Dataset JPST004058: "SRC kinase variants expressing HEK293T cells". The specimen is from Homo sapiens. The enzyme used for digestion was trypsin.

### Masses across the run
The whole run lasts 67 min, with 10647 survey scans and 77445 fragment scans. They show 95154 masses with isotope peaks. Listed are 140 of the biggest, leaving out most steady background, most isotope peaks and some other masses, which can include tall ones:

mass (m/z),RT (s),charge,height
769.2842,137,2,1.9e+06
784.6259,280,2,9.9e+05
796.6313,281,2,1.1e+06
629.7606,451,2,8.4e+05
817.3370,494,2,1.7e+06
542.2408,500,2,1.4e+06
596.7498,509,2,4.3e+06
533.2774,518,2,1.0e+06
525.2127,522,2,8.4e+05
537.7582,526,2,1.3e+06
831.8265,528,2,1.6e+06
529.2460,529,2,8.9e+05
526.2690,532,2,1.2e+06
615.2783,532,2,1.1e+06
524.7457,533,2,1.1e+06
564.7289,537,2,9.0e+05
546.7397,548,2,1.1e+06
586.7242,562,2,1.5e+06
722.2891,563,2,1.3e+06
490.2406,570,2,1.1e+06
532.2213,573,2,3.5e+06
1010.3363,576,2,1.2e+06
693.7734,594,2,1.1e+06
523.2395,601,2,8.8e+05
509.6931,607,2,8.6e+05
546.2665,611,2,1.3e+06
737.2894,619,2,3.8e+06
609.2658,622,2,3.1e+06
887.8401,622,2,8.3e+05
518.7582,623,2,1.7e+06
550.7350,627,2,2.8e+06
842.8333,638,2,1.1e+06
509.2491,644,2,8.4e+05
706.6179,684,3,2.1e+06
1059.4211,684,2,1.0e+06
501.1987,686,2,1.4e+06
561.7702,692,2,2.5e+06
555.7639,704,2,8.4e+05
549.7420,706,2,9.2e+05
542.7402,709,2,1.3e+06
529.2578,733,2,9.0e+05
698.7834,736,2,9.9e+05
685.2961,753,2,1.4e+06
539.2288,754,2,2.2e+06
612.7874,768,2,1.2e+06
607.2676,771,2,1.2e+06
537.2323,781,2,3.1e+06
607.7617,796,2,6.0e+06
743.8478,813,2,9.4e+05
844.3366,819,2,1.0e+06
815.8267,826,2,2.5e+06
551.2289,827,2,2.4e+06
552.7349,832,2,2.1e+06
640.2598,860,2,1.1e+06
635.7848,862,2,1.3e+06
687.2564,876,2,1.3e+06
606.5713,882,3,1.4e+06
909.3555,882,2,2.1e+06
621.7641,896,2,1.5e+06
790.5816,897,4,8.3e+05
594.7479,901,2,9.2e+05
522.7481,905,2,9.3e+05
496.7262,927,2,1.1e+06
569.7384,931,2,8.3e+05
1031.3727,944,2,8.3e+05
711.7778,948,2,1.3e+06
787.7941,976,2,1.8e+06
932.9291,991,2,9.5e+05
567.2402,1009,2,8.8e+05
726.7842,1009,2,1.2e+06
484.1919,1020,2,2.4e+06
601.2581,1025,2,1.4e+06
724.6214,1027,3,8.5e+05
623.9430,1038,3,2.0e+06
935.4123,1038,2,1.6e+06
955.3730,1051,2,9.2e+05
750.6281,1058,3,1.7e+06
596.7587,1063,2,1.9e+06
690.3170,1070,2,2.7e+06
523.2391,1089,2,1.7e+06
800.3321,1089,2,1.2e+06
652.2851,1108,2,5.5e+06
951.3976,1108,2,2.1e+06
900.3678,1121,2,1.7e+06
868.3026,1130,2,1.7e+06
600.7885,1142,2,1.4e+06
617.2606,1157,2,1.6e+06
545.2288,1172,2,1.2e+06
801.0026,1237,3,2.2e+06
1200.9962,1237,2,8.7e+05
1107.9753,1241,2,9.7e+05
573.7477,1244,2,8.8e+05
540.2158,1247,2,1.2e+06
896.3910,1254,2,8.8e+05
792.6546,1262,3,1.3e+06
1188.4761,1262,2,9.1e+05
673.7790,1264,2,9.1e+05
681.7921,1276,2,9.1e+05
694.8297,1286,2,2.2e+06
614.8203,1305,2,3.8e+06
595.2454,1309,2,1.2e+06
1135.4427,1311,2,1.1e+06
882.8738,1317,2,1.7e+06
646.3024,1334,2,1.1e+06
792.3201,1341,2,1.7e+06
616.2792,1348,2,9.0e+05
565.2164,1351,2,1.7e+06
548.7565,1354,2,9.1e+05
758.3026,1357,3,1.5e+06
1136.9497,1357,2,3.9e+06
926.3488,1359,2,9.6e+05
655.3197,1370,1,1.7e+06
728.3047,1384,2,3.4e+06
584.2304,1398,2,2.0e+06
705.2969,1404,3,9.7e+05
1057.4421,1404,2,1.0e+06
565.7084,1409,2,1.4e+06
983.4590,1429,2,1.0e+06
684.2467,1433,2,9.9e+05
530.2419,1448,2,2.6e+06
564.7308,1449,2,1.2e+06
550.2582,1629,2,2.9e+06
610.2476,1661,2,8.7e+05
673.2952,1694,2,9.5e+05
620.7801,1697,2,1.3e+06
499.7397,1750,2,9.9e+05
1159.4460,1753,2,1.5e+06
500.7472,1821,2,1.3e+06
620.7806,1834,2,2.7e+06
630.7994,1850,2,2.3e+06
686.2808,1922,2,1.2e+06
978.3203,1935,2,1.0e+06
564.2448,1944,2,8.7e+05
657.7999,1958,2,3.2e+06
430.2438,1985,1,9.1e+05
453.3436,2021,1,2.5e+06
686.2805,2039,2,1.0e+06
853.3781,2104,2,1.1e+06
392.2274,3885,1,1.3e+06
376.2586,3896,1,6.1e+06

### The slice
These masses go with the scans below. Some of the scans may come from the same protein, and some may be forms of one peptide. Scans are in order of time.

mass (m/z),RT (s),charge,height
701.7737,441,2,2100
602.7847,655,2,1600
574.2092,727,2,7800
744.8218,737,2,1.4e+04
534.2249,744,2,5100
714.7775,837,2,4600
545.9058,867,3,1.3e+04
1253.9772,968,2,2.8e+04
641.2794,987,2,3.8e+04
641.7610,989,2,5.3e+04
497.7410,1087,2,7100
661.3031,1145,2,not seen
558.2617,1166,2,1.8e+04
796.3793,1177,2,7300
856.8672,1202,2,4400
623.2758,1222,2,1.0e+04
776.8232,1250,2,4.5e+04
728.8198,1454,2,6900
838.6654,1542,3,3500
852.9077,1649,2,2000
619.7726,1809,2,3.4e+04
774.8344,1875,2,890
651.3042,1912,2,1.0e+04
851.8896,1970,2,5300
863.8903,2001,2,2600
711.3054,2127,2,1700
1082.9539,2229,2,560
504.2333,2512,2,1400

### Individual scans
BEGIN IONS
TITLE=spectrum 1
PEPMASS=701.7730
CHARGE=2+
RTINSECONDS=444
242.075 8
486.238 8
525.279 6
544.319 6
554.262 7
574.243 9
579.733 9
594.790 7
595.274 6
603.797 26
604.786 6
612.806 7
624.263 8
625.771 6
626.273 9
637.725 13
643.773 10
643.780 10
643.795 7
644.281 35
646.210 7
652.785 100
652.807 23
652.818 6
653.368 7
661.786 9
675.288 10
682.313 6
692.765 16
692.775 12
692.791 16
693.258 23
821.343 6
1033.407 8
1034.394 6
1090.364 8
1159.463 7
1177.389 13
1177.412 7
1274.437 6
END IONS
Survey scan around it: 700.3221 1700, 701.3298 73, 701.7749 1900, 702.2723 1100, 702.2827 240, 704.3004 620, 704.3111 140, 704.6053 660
Matched peaks:
y5-H3PO4 525.279
b6-H3PO4 554.262
y11^2+ 637.725
precursor-H3PO4^2+ 652.785
b7-H3PO4 682.313
precursor-H2O^2+ 692.765
precursor-NH3^2+ 693.258
b10-H3PO4 1033.407
y9 1090.364
y10 1177.389
y11 1274.437
Peptide candidates:
1. KPSGDS[+79.9663]QPSS[+79.9663]PR (0.70)
2. KPSGDS[+79.9663]QPS[+79.9663]SPR (0.25)
These differ only in where the modification sits.

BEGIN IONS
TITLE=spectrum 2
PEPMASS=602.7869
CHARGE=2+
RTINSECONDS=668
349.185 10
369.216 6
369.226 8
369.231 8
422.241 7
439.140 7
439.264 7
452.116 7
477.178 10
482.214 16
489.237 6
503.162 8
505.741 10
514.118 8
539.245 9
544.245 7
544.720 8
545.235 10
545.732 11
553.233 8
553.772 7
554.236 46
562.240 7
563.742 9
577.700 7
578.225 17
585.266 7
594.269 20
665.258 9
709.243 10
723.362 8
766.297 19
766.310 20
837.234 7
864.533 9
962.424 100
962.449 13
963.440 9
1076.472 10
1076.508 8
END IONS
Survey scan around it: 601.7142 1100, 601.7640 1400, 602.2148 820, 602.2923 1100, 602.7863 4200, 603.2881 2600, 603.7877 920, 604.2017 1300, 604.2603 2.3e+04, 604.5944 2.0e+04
Matched peaks:
b4-NH3 422.241
b4 439.264
y3 477.178
y4 578.225
precursor-NH3^2+ 594.269
y5 665.258
y6 766.297
y8 962.424
y9 1076.472
Peptide candidates:
1. KNPVTSTY[+79.9663]SK (0.99)

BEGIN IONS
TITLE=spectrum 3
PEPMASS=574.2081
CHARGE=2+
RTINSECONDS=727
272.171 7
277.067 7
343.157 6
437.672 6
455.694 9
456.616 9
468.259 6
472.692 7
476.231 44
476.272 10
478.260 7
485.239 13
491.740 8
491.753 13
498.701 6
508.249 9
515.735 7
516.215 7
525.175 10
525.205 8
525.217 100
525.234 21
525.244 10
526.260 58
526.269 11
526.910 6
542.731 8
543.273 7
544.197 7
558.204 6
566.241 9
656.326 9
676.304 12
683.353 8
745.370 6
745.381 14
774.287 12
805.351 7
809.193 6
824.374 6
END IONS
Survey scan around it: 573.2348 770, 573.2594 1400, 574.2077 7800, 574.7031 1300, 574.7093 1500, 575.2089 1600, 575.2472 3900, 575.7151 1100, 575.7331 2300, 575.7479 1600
Matched peaks:
a2 277.067
precursor-H3PO4^2+ 525.217
b5-H3PO4 558.204
y7-H3PO4 745.370
b7-H3PO4 774.287
Peptide candidates:
1. HS[+79.9663]LAS[+79.9663]TDEK (0.75)
2. HS[+79.9663]LAST[+79.9663]DEK (0.15)
These differ only in where the modification sits.

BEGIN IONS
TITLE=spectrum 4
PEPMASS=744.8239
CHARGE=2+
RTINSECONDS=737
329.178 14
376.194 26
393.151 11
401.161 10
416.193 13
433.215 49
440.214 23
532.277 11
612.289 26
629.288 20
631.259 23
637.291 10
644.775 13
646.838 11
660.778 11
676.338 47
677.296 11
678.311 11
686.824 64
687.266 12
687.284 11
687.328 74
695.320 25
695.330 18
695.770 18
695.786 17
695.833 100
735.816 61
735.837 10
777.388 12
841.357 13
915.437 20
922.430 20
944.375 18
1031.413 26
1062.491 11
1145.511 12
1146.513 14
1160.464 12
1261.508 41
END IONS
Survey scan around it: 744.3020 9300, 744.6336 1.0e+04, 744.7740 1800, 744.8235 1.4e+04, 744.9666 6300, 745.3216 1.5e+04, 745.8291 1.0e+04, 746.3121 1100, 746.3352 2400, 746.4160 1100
Matched peaks:
b3 329.178
y3 376.194
y4-NH3 416.193
y4 433.215
b4-H2O 440.214
y5 532.277
y12^2+ 631.259
y7 676.338
precursor-H3PO4^2+ 695.833
precursor-H2O^2+ 735.816
y8 777.388
y9 944.375
y10 1031.413
y11-H3PO4 1062.491
y11 1160.464
y12 1261.508
Peptide candidates:
1. VQTESS[+79.9663]TGSVGSNR (0.85)
2. VQTES[+79.9663]STGSVGSNR (0.10)
These differ only in where the modification sits.

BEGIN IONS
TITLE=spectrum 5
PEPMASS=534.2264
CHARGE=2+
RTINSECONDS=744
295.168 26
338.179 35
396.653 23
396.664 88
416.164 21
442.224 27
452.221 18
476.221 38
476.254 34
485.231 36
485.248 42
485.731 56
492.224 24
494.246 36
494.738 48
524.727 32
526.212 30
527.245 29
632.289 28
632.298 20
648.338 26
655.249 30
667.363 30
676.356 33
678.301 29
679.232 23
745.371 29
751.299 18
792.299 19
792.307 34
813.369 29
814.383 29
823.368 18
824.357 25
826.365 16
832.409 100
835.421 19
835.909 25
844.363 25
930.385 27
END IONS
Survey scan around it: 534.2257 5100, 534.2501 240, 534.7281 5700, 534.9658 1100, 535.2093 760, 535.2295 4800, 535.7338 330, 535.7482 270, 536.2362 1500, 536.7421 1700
Matched peaks:
b3 338.179
b7^2+ 396.653
precursor-H3PO4^2+ 485.231
y4 492.224
y6-H3PO4 632.289
y7-H3PO4 745.371
b7 792.299
b8-H3PO4 823.368
y8-H3PO4 832.409
y8 930.385
Peptide candidates:
1. HSLAS[+79.9663]TDEK (0.80)
2. HSLAST[+79.9663]DEK (0.10)
3. HS[+79.9663]LASTDEK (0.05)
These differ only in where the modification sits.

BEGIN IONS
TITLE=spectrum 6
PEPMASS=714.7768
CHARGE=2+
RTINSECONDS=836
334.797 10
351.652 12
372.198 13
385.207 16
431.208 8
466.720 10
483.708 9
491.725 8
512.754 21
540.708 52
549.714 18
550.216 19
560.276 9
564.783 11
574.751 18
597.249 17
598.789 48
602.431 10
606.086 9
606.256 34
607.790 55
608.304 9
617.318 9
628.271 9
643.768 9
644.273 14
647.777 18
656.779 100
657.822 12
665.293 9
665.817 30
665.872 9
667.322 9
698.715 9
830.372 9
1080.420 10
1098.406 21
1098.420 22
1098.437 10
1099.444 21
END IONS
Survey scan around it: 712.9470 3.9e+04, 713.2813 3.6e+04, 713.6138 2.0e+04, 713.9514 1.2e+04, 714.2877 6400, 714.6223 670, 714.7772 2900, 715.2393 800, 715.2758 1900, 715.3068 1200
Matched peaks:
b4 372.198
b11-H3PO4^2+ 549.714
b11-H3PO4^2+ M+1 550.216
b6 560.276
b12-H3PO4^2+ 606.256
b9-H3PO4 830.372
b11-H3PO4 1098.420
Peptide candidates:
1. RGSATSS[+79.9663]SNTS[+79.9663]LT (0.30)
2. RGSATSSS[+79.9663]NTS[+79.9663]LT (0.25)
3. RGSATSS[+79.9663]SNT[+79.9663]SLT (0.15)
4. RGSATSSS[+79.9663]NT[+79.9663]SLT (0.10)
These differ only in where the modification sits.

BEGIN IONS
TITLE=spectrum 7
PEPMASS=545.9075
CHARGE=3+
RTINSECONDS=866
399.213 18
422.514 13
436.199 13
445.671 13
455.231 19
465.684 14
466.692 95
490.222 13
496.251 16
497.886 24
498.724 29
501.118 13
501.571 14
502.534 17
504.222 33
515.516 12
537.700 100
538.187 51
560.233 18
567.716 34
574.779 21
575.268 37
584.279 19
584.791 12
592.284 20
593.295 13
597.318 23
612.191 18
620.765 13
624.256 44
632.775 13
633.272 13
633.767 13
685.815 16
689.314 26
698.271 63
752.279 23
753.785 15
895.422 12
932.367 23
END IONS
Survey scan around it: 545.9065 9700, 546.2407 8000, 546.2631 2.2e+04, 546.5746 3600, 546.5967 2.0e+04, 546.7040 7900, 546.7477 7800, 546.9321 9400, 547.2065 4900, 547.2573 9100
Matched peaks:
y3 399.213
y8-H3PO4^2+ 455.231
y8^2+ 504.222
y9-NH3^2+ 560.233
y5 597.318
y10-NH3^2+ 624.256
y10^2+ 632.775
y10^2+ M+1 633.272
y11^2+ 689.314
Peptide candidates:
1. EEIQETQT[+79.9663]PTHSR (0.65)
2. EEIQET[+79.9663]QTPTHSR (0.25)
These differ only in where the modification sits.

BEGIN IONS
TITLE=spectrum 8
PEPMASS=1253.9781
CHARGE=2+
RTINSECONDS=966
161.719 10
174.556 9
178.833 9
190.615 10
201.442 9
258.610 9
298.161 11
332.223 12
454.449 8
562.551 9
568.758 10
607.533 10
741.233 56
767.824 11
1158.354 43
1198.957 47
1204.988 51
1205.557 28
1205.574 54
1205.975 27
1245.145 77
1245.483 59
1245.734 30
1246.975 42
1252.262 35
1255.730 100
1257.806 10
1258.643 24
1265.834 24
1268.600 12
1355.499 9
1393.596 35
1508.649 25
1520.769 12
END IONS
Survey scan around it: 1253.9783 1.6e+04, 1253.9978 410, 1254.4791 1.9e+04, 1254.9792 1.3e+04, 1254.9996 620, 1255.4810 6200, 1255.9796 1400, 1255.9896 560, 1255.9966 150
Matched peaks:
y3 332.223
b6 741.233
precursor-H3PO4^2+ 1204.988
precursor-NH3^2+ 1245.483
y13 1393.596
y14 1508.649
Peptide candidates:
1. LS[+79.9663]SEDEEEDEAEDDQSEASGKK (0.25)
2. LSS[+79.9663]EDEEEDEAEDDQSEASGKK (0.20)
3. LSSEDEEEDEAEDDQSEAS[+79.9663]GKK (0.10)
These differ only in where the modification sits.

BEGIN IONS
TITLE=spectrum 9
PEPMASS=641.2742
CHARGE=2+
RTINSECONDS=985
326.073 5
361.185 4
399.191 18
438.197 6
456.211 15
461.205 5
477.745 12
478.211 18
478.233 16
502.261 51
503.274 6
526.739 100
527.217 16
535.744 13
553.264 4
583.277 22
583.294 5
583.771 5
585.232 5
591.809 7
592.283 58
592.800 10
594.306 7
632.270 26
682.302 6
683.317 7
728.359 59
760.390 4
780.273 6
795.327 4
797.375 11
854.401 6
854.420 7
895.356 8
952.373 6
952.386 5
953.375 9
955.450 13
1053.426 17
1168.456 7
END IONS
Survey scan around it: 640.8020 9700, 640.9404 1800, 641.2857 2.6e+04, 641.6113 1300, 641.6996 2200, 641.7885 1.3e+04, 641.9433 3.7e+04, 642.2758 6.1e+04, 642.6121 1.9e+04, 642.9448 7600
Matched peaks:
internal TGS[+79.9663] 326.073
y7-H3PO4^2+ 399.191
b5-H3PO4 456.211
y9-H3PO4^2+ 478.233
y4 502.261
y9^2+ 527.217
y10-H3PO4^2+ 535.744
b6-H3PO4 553.264
precursor-H3PO4^2+ 592.283
precursor-H2O^2+ 632.270
b7-H3PO4 682.302
y6 728.359
b7 780.273
y7-H3PO4 797.375
y8-H3PO4 854.401
y7 895.356
y8 952.373
y9-H3PO4 955.450
y9 1053.426
y10 1168.456
Peptide candidates:
1. LDTGS[+79.9663]PEPETR (0.99)

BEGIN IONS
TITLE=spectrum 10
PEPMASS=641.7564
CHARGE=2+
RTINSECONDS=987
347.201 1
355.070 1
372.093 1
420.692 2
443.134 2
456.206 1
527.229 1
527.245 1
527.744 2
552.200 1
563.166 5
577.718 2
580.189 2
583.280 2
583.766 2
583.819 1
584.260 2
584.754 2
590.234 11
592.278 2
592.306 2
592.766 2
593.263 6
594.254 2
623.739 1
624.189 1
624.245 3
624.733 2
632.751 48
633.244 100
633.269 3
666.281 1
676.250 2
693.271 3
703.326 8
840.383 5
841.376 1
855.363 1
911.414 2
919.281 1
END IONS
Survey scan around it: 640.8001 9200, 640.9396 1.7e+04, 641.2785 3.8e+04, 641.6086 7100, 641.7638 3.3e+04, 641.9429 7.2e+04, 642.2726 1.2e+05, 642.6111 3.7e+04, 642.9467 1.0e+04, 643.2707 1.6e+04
Matched peaks:
y3 347.201
b2-NH3 355.070
b2 372.093
y6^2+ 420.692
b3 443.134
y7^2+ 456.206
a4 552.200
b4-NH3 563.166
y8^2+ 577.718
b4 580.189
y4 590.234
precursor-H3PO4^2+ 592.766
precursor-H2O^2+ 632.751
precursor-NH3^2+ 633.244
b5-NH3 676.250
b5 693.271
y5 703.326
y6 840.383
y7 911.414
b6-NH3 919.281
Peptide candidates:
1. QY[+79.9663]AHIY[+79.9663]ATR (0.99)

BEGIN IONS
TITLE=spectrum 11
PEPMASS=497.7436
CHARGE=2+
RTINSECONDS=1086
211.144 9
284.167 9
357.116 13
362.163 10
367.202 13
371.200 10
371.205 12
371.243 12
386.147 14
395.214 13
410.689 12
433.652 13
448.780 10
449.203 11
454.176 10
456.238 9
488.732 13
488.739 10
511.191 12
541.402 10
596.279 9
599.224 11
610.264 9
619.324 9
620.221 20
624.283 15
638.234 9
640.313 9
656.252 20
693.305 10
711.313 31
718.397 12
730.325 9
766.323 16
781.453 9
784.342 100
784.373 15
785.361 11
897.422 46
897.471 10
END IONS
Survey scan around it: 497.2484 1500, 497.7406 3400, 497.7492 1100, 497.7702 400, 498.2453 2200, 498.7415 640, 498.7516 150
Matched peaks:
b2 211.144
y2 284.167
y3 371.205
b3 454.176
precursor-H2O^2+ 488.739
b4 511.191
b5 624.283
b6-H2O 693.305
b6 711.313
y6-H2O 766.323
y6 784.342
y7 897.422
Peptide candidates:
1. PLY[+79.9663]GISHK (0.99)

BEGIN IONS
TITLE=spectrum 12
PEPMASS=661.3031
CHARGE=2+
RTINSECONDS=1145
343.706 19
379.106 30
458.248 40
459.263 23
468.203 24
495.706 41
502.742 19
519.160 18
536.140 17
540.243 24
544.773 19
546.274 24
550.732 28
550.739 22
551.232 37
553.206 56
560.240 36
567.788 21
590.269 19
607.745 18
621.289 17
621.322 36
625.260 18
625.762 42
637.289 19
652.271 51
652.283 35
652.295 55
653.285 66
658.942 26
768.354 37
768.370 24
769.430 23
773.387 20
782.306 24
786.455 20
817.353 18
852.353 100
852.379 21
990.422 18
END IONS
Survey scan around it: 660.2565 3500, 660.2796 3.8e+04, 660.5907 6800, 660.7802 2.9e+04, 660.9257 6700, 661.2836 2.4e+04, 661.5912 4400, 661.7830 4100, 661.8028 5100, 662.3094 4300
Matched peaks:
a2 379.106
y8^2+ 458.248
b3 536.140
precursor-H2O^2+ 652.295
y7-NH3 769.430
y7 786.455
Peptide candidates:
1. YY[+79.9663]ETGSIRPR (0.40)
2. Y[+79.9663]YETGSIRPR (0.20)
These differ only in where the modification sits.

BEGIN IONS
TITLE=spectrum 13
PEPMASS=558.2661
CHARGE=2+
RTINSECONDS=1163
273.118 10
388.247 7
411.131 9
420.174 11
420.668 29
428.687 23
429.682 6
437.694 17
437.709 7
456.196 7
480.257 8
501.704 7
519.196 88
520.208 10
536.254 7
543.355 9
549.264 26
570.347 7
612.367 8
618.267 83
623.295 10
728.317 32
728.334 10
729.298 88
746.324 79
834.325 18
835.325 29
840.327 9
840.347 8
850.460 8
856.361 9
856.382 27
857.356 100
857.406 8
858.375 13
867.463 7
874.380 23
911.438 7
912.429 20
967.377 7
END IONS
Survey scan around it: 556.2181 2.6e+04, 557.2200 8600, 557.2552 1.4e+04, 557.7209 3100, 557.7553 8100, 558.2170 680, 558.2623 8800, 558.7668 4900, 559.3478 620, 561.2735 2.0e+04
Matched peaks:
y6-H2O^2+ 428.687
y6^2+ 437.694
b5-H2O 480.257
y3 519.196
precursor-H2O^2+ 549.264
y4 618.267
y5-H2O 728.317
y5-NH3 729.298
y5 746.324
y6-NH3 857.356
y6 874.380
Peptide candidates:
1. AGIQQVY[+79.9663]TR (0.99)

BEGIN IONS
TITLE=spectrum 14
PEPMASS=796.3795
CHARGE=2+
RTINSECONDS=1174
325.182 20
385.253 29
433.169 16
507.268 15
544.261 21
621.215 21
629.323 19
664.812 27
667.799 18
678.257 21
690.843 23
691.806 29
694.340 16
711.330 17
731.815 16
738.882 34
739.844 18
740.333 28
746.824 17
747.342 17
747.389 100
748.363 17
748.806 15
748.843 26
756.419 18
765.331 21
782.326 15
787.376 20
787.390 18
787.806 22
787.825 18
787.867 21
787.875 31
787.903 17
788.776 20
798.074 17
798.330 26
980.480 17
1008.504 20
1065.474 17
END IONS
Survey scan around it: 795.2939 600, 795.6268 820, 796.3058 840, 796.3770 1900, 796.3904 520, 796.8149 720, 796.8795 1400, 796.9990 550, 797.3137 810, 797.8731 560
Matched peaks:
b3 325.182
y3 385.253
y5 629.323
y12-H3PO4^2+ 690.843
y12^2+ 739.844
precursor-H3PO4^2+ 747.389
precursor-H2O^2+ 787.376
precursor-NH3^2+ 787.867
b9-H3PO4 980.480
Peptide candidates:
1. LPNSKQS[+79.9663]QDEPLR (0.70)
2. LPNS[+79.9663]KQSQDEPLR (0.20)
These differ only in where the modification sits.

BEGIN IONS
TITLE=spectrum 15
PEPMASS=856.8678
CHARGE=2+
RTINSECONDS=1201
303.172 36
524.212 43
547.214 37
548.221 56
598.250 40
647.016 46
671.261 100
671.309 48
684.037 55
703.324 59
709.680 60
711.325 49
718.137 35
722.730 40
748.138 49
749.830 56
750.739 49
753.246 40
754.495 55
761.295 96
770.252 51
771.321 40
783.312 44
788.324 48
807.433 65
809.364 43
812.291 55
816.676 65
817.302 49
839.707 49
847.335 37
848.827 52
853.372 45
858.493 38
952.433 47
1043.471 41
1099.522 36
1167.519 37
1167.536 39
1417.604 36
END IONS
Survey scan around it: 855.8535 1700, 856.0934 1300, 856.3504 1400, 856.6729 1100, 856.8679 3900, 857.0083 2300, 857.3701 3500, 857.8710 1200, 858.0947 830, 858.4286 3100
Matched peaks:
b7-H2O 524.212
b8 671.261
y5 761.295
y14-NH3^2+ 771.321
b11 952.433
b13 1167.536
Peptide candidates:
1. GPSGGGEEPALSQY[+79.9663]QR (0.80)
2. GPSGGGEEPALS[+79.9663]QYQR (0.05)
These differ only in where the modification sits.

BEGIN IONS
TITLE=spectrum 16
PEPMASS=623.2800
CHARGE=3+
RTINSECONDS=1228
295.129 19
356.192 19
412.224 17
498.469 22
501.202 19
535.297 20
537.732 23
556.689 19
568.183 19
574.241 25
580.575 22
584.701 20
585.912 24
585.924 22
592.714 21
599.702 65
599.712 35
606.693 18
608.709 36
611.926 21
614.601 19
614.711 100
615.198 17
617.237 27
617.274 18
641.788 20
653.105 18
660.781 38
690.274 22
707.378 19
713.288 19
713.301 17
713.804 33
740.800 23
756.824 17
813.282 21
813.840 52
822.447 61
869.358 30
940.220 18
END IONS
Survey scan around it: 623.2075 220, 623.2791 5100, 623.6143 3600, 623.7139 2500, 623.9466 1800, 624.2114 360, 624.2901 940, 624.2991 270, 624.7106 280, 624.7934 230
Matched peaks:
b3 356.192
precursor-H2O^3+ 617.274
y12-H2O^2+ 660.781
y7-H2O 707.378
y13^2+ 713.301
y14^2+ 756.824
y15^2+ 813.840
y8 822.447
y16-NH3^2+ 869.358
Peptide candidates:
1. IQNSSGTDY[+79.9663]PDIHAAAK (0.85)

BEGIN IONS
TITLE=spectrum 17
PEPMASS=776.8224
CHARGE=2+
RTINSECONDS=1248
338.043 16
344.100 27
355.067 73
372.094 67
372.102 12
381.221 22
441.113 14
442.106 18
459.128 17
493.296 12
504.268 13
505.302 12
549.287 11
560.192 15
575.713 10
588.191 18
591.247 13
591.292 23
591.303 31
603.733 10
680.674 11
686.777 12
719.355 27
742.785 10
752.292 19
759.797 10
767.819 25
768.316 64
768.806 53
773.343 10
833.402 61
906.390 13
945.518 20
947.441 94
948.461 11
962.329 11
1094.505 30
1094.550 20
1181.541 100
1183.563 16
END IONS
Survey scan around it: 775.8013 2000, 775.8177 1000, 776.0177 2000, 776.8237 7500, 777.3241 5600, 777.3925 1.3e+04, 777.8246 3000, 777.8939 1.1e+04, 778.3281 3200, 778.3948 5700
Matched peaks:
a2 344.100
b2-NH3 355.067
b2 372.094
b3-H2O 441.113
b3-NH3 442.106
b3 459.128
y4 504.268
b4-H2O 588.191
y5 591.303
y6 719.355
precursor-H2O^2+ 767.819
precursor-NH3^2+ 768.316
y7 833.402
y8 947.441
b7 962.329
y9 1094.505
y10 1181.541
Peptide candidates:
1. Y[+79.9663]QSFNNQSDLEK (0.99)

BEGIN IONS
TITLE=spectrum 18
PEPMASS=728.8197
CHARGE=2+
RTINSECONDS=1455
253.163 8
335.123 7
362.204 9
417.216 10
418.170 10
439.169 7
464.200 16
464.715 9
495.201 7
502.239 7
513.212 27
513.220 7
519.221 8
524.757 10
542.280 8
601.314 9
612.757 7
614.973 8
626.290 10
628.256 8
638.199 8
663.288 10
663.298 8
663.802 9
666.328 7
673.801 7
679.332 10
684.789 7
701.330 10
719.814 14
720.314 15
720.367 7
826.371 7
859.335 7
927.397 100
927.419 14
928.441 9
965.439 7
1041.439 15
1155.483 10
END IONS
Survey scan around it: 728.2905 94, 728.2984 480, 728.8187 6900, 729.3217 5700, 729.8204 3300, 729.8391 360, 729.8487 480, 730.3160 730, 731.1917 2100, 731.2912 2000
Matched peaks:
y4 362.204
y9^2+ 464.200
b6-NH3 513.212
y14^2+ 663.298
y14^2+ M+1 663.802
precursor-H2O^2+ 719.814
precursor-H2O^2+ M+1 720.314
y9 927.397
y10 1041.439
y12 1155.483
Peptide candidates:
1. MGLGGNPY[+79.9663]GPAGTGK (0.90)

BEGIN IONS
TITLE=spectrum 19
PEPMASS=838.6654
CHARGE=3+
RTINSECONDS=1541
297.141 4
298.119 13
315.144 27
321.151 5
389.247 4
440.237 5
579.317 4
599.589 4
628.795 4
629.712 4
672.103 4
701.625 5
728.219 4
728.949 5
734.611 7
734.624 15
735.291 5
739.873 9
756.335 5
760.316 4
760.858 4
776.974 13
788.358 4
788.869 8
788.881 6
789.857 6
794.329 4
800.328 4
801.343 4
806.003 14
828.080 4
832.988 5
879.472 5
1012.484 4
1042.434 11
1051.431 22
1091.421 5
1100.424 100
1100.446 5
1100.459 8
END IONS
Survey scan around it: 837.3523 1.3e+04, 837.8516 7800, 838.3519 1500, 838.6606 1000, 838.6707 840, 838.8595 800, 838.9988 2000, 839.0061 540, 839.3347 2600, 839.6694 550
Matched peaks:
b2-NH3 298.119
b2 315.144
y3 389.247
precursor-H3PO4^3+ 806.003
precursor-NH3^3+ 832.988
y9 1012.484
y18-H3PO4^2+ 1051.431
y18-H2O^2+ 1091.421
y18^2+ 1100.424
Peptide candidates:
1. WQPDTEEEY[+79.9663]EDSS[+79.9663]GNVVNKK (0.25)
2. WQPDTEEEY[+79.9663]EDS[+79.9663]SGNVVNKK (0.25)
These differ only in where the modification sits.

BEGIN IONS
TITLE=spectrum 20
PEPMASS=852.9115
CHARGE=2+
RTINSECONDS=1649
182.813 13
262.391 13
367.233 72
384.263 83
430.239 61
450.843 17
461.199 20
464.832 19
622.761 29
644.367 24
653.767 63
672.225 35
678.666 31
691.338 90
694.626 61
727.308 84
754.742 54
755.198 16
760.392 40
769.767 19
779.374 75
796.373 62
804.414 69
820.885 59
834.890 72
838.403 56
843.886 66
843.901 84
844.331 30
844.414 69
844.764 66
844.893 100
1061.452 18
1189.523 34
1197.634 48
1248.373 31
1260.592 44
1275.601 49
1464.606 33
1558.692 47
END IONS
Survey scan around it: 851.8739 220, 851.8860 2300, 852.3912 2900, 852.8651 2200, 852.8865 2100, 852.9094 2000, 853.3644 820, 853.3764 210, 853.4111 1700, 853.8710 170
Matched peaks: no ion series assigned
Peptide candidates: no peptide assigned

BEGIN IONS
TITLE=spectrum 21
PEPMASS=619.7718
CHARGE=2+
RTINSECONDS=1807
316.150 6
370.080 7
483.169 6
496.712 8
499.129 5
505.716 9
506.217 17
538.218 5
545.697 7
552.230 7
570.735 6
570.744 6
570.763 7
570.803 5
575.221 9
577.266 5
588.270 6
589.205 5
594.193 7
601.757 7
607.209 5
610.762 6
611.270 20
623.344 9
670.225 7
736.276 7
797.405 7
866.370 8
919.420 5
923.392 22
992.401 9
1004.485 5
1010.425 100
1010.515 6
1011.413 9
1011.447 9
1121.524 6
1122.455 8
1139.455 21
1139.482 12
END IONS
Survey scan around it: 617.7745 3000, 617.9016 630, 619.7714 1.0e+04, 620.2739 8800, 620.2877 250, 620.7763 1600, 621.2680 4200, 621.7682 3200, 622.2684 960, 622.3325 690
Matched peaks:
b3 316.150
y8-H2O^2+ 496.712
y8^2+ 505.716
precursor-H2O^2+ 610.762
y5 623.344
y6 866.370
y7 923.392
y8 1010.425
Peptide candidates:
1. VESGY[+79.9663]FSLEK (0.99)

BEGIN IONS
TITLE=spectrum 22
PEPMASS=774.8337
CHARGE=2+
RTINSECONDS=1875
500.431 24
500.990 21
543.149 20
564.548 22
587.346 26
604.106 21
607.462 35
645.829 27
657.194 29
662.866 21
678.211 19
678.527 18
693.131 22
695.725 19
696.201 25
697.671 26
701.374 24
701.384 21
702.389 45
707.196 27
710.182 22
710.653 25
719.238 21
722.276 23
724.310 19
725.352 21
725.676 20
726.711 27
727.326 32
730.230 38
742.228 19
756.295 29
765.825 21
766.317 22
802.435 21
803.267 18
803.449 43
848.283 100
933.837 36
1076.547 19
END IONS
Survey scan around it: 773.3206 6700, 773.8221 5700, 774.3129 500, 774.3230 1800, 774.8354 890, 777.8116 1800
Matched peaks:
b4-H2O 543.149
y6 701.384
y11^2+ 724.310
precursor-H2O^2+ 765.825
precursor-NH3^2+ 766.317
y7 802.435
b6 848.283
Peptide candidates:
1. TYES[+79.9663]WTPEQISK (0.70)
2. TY[+79.9663]ESWTPEQISK (0.10)
3. T[+79.9663]YESWTPEQISK (0.05)
These differ only in where the modification sits.

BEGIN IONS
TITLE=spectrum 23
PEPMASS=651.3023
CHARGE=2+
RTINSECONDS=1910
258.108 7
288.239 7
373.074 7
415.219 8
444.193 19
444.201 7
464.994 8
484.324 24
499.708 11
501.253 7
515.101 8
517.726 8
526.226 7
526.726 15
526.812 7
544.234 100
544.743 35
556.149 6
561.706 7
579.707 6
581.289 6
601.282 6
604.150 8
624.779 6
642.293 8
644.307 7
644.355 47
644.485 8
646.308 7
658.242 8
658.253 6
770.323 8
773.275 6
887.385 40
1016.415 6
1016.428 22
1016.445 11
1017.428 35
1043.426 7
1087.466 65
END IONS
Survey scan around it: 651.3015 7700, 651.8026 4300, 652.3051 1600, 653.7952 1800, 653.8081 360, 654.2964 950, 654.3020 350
Matched peaks:
b4 415.219
y6^2+ 444.193
y4 484.324
y7-H2O^2+ 499.708
y8^2+ 544.234
internal AEY[+79.9663]C[+57.0215] 604.150
precursor-H2O^2+ 642.293
y5 644.355
b5 658.253
y6 887.385
y7 1016.428
y8 1087.466
Peptide candidates:
1. TLAEY[+79.9663]C[+57.0215]PVLR (0.99)

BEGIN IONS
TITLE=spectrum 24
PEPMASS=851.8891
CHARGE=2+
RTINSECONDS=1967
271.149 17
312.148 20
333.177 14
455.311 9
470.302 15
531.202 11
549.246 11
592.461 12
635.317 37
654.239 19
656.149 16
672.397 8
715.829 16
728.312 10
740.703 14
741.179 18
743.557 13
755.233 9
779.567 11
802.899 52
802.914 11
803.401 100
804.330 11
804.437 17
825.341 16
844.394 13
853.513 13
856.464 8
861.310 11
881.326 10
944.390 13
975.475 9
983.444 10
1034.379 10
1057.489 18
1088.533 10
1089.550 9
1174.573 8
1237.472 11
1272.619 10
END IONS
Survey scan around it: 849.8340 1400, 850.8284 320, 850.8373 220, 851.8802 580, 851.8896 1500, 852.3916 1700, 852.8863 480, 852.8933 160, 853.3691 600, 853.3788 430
Matched peaks:
y3 333.177
y5 549.246
b6 728.312
precursor-H3PO4^2+ 802.899
precursor-H3PO4^2+ M+1 803.401
b8 944.390
y9 975.475
b9 1057.489
y10 1088.533
b12-H3PO4 1272.619
Peptide candidates:
1. RSS[+79.9663]GFISELPSEEGK (0.45)
2. RS[+79.9663]SGFISELPSEEGK (0.40)
These differ only in where the modification sits.

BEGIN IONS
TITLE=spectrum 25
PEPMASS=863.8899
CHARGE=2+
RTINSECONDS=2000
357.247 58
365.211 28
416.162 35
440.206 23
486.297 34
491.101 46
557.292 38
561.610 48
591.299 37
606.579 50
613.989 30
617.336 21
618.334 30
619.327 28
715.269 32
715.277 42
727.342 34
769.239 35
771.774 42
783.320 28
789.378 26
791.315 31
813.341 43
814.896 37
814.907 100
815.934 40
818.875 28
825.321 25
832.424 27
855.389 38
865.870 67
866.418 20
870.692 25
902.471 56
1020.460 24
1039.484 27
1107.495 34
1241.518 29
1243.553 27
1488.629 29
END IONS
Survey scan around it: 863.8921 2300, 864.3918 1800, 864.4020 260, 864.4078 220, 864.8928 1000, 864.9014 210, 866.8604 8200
Matched peaks:
y3 357.247
y4 486.297
y5 617.336
b7-H3PO4 727.342
y7 789.378
precursor-H3PO4^2+ 814.896
b7 825.321
precursor-NH3^2+ 855.389
y8 902.471
y11 1241.518
Peptide candidates:
1. TLDRS[+79.9663]GDLGDMEPLK (0.70)
2. T[+79.9663]LDRSGDLGDMEPLK (0.20)
These differ only in where the modification sits.

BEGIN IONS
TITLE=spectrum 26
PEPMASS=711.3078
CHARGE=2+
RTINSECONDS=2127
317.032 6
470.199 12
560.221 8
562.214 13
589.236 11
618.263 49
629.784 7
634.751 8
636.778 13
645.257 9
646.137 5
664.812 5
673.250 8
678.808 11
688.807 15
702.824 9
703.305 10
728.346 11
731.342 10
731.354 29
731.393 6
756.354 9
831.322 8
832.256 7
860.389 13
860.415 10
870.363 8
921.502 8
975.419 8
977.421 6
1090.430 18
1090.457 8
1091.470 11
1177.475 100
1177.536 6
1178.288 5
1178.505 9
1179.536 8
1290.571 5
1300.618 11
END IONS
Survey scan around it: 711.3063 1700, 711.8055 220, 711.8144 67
Matched peaks:
b5 562.214
y9^2+ 589.236
y4 618.263
y10-H2O^2+ 636.778
b6-H2O 673.250
y5 731.354
y6 860.389
y7 975.419
y8 1090.457
y8 M+1 1091.470
y9 1177.475
y10 1290.571
Peptide candidates:
1. MLSDDEIY[+79.9663]SLR (0.99)

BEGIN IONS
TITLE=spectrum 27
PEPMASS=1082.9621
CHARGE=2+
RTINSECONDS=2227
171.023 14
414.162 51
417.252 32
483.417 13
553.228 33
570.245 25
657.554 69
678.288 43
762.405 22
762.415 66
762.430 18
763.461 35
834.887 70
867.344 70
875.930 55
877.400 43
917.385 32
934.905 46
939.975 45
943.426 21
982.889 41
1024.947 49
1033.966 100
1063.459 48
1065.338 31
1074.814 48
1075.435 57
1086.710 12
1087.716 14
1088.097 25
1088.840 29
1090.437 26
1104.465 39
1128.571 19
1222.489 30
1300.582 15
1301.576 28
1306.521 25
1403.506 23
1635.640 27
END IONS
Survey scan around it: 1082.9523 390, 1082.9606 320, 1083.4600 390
Matched peaks:
y3 417.252
b6-H3PO4 570.245
y6 762.415
y7 943.426
y16^2+ 982.889
precursor-H3PO4^2+ 1033.966
b11 1222.489
b12 1403.506
Peptide candidates:
1. TVDS[+79.9663]QGPTPVC[+57.0215]T[+79.9663]PTFLER (0.35)
2. T[+79.9663]VDSQGPTPVC[+57.0215]T[+79.9663]PTFLER (0.35)
3. TVDSQGPT[+79.9663]PVC[+57.0215]T[+79.9663]PTFLER (0.10)
These differ only in where the modification sits.

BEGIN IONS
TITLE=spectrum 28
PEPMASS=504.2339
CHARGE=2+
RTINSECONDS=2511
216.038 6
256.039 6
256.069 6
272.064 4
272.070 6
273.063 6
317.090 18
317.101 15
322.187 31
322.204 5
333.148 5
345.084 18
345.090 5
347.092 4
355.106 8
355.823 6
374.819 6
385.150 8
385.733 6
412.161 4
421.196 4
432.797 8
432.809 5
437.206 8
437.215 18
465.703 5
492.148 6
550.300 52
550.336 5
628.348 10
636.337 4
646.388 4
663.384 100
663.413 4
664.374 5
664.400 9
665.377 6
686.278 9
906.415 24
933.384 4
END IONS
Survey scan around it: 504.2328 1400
Matched peaks:
a2 317.090
y2 322.187
b2 345.084
y3 437.215
y4 550.300
y5 663.384
b5 686.278
y6 906.415
Peptide candidates:
1. TY[+79.9663]LLDFR (0.99)

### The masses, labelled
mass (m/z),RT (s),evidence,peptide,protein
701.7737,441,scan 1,KPSGDS[+79.9663]QPSS[+79.9663]PR (site uncertain),ARHGAP39
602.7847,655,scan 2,KNPVTSTY[+79.9663]SK,PRKAA1
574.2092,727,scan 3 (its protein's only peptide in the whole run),HS[+79.9663]LAS[+79.9663]TDEK (site uncertain),LRP1 (rests on one peptide)
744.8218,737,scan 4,VQTESS[+79.9663]TGSVGSNR (site uncertain),PELO
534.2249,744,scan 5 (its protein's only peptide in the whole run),HSLAS[+79.9663]TDEK (site uncertain),LRP1 (rests on one peptide)
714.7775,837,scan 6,RGSATSS[+79.9663]SNTS[+79.9663]LT (only a guess),"FSD1, if the peptide is right"
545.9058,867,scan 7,EEIQETQT[+79.9663]PTHSR (site uncertain),NIFK
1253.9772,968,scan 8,LS[+79.9663]SEDEEEDEAEDDQSEASGKK (only a guess),"NGDN, if the peptide is right"
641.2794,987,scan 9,LDTGS[+79.9663]PEPETR,ICE1
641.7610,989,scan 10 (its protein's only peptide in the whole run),QY[+79.9663]AHIY[+79.9663]ATR,POLD2 (rests on one peptide)
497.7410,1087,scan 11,PLY[+79.9663]GISHK,BEND3
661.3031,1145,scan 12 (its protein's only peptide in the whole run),YY[+79.9663]ETGSIRPR (only a guess),"PAX6, if the peptide is right (rests on one peptide)"
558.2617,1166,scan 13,AGIQQVY[+79.9663]TR,CUL1
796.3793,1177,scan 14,LPNSKQS[+79.9663]QDEPLR (site uncertain),TARDBP
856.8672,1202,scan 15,GPSGGGEEPALSQY[+79.9663]QR (site uncertain),NUP88
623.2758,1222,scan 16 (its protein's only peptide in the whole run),IQNSSGTDY[+79.9663]PDIHAAAK,KNTC1 (rests on one peptide)
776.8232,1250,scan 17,Y[+79.9663]QSFNNQSDLEK,PRIM1
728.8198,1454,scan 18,MGLGGNPY[+79.9663]GPAGTGK,DYNC2H1
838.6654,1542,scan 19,WQPDTEEEY[+79.9663]EDSS[+79.9663]GNVVNKK (only a guess),"SF3A3, if the peptide is right"
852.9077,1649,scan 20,unassigned,-
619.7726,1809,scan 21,VESGY[+79.9663]FSLEK,MPRIP
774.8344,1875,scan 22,TYES[+79.9663]WTPEQISK (site uncertain),DYNC2H1
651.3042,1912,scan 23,TLAEY[+79.9663]C[+57.0215]PVLR,FBXL15
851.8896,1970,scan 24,RSS[+79.9663]GFISELPSEEGK (site uncertain),CARMIL1
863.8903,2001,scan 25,TLDRS[+79.9663]GDLGDMEPLK (site uncertain),CTNND1
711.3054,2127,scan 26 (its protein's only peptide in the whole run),MLSDDEIY[+79.9663]SLR,KNTC1 (rests on one peptide)
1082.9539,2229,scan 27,TVDS[+79.9663]QGPTPVC[+57.0215]T[+79.9663]PTFLER (site uncertain),NIFK
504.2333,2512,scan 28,TY[+79.9663]LLDFR,PRKAA1

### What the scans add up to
- Scans 2 and 28: 2 peptides of 5'-AMP-activated protein kinase catalytic subunit alpha-1 (PRKAA1, Q13131). These scans cover residues 448-457 and 469-475 of its 559 residues.
- Scans 7 and 27: 2 peptides of MKI67 FHA domain-interacting nucleolar phosphoprotein (NIFK, Q9BYG3). These scans cover residues 227-244 and 272-284 of its 293 residues.
- Scans 16 and 26: 2 peptides of Kinetochore-associated protein 1 (KNTC1, P50748). These scans cover residues 888-898 and 1786-1802 of its 2209 residues.
- Scans 18 and 22: 2 peptides of Cytoplasmic dynein 2 heavy chain 1 (DYNC2H1, Q8NCM8). These scans cover residues 1681-1695 and 3843-3854 of its 4307 residues.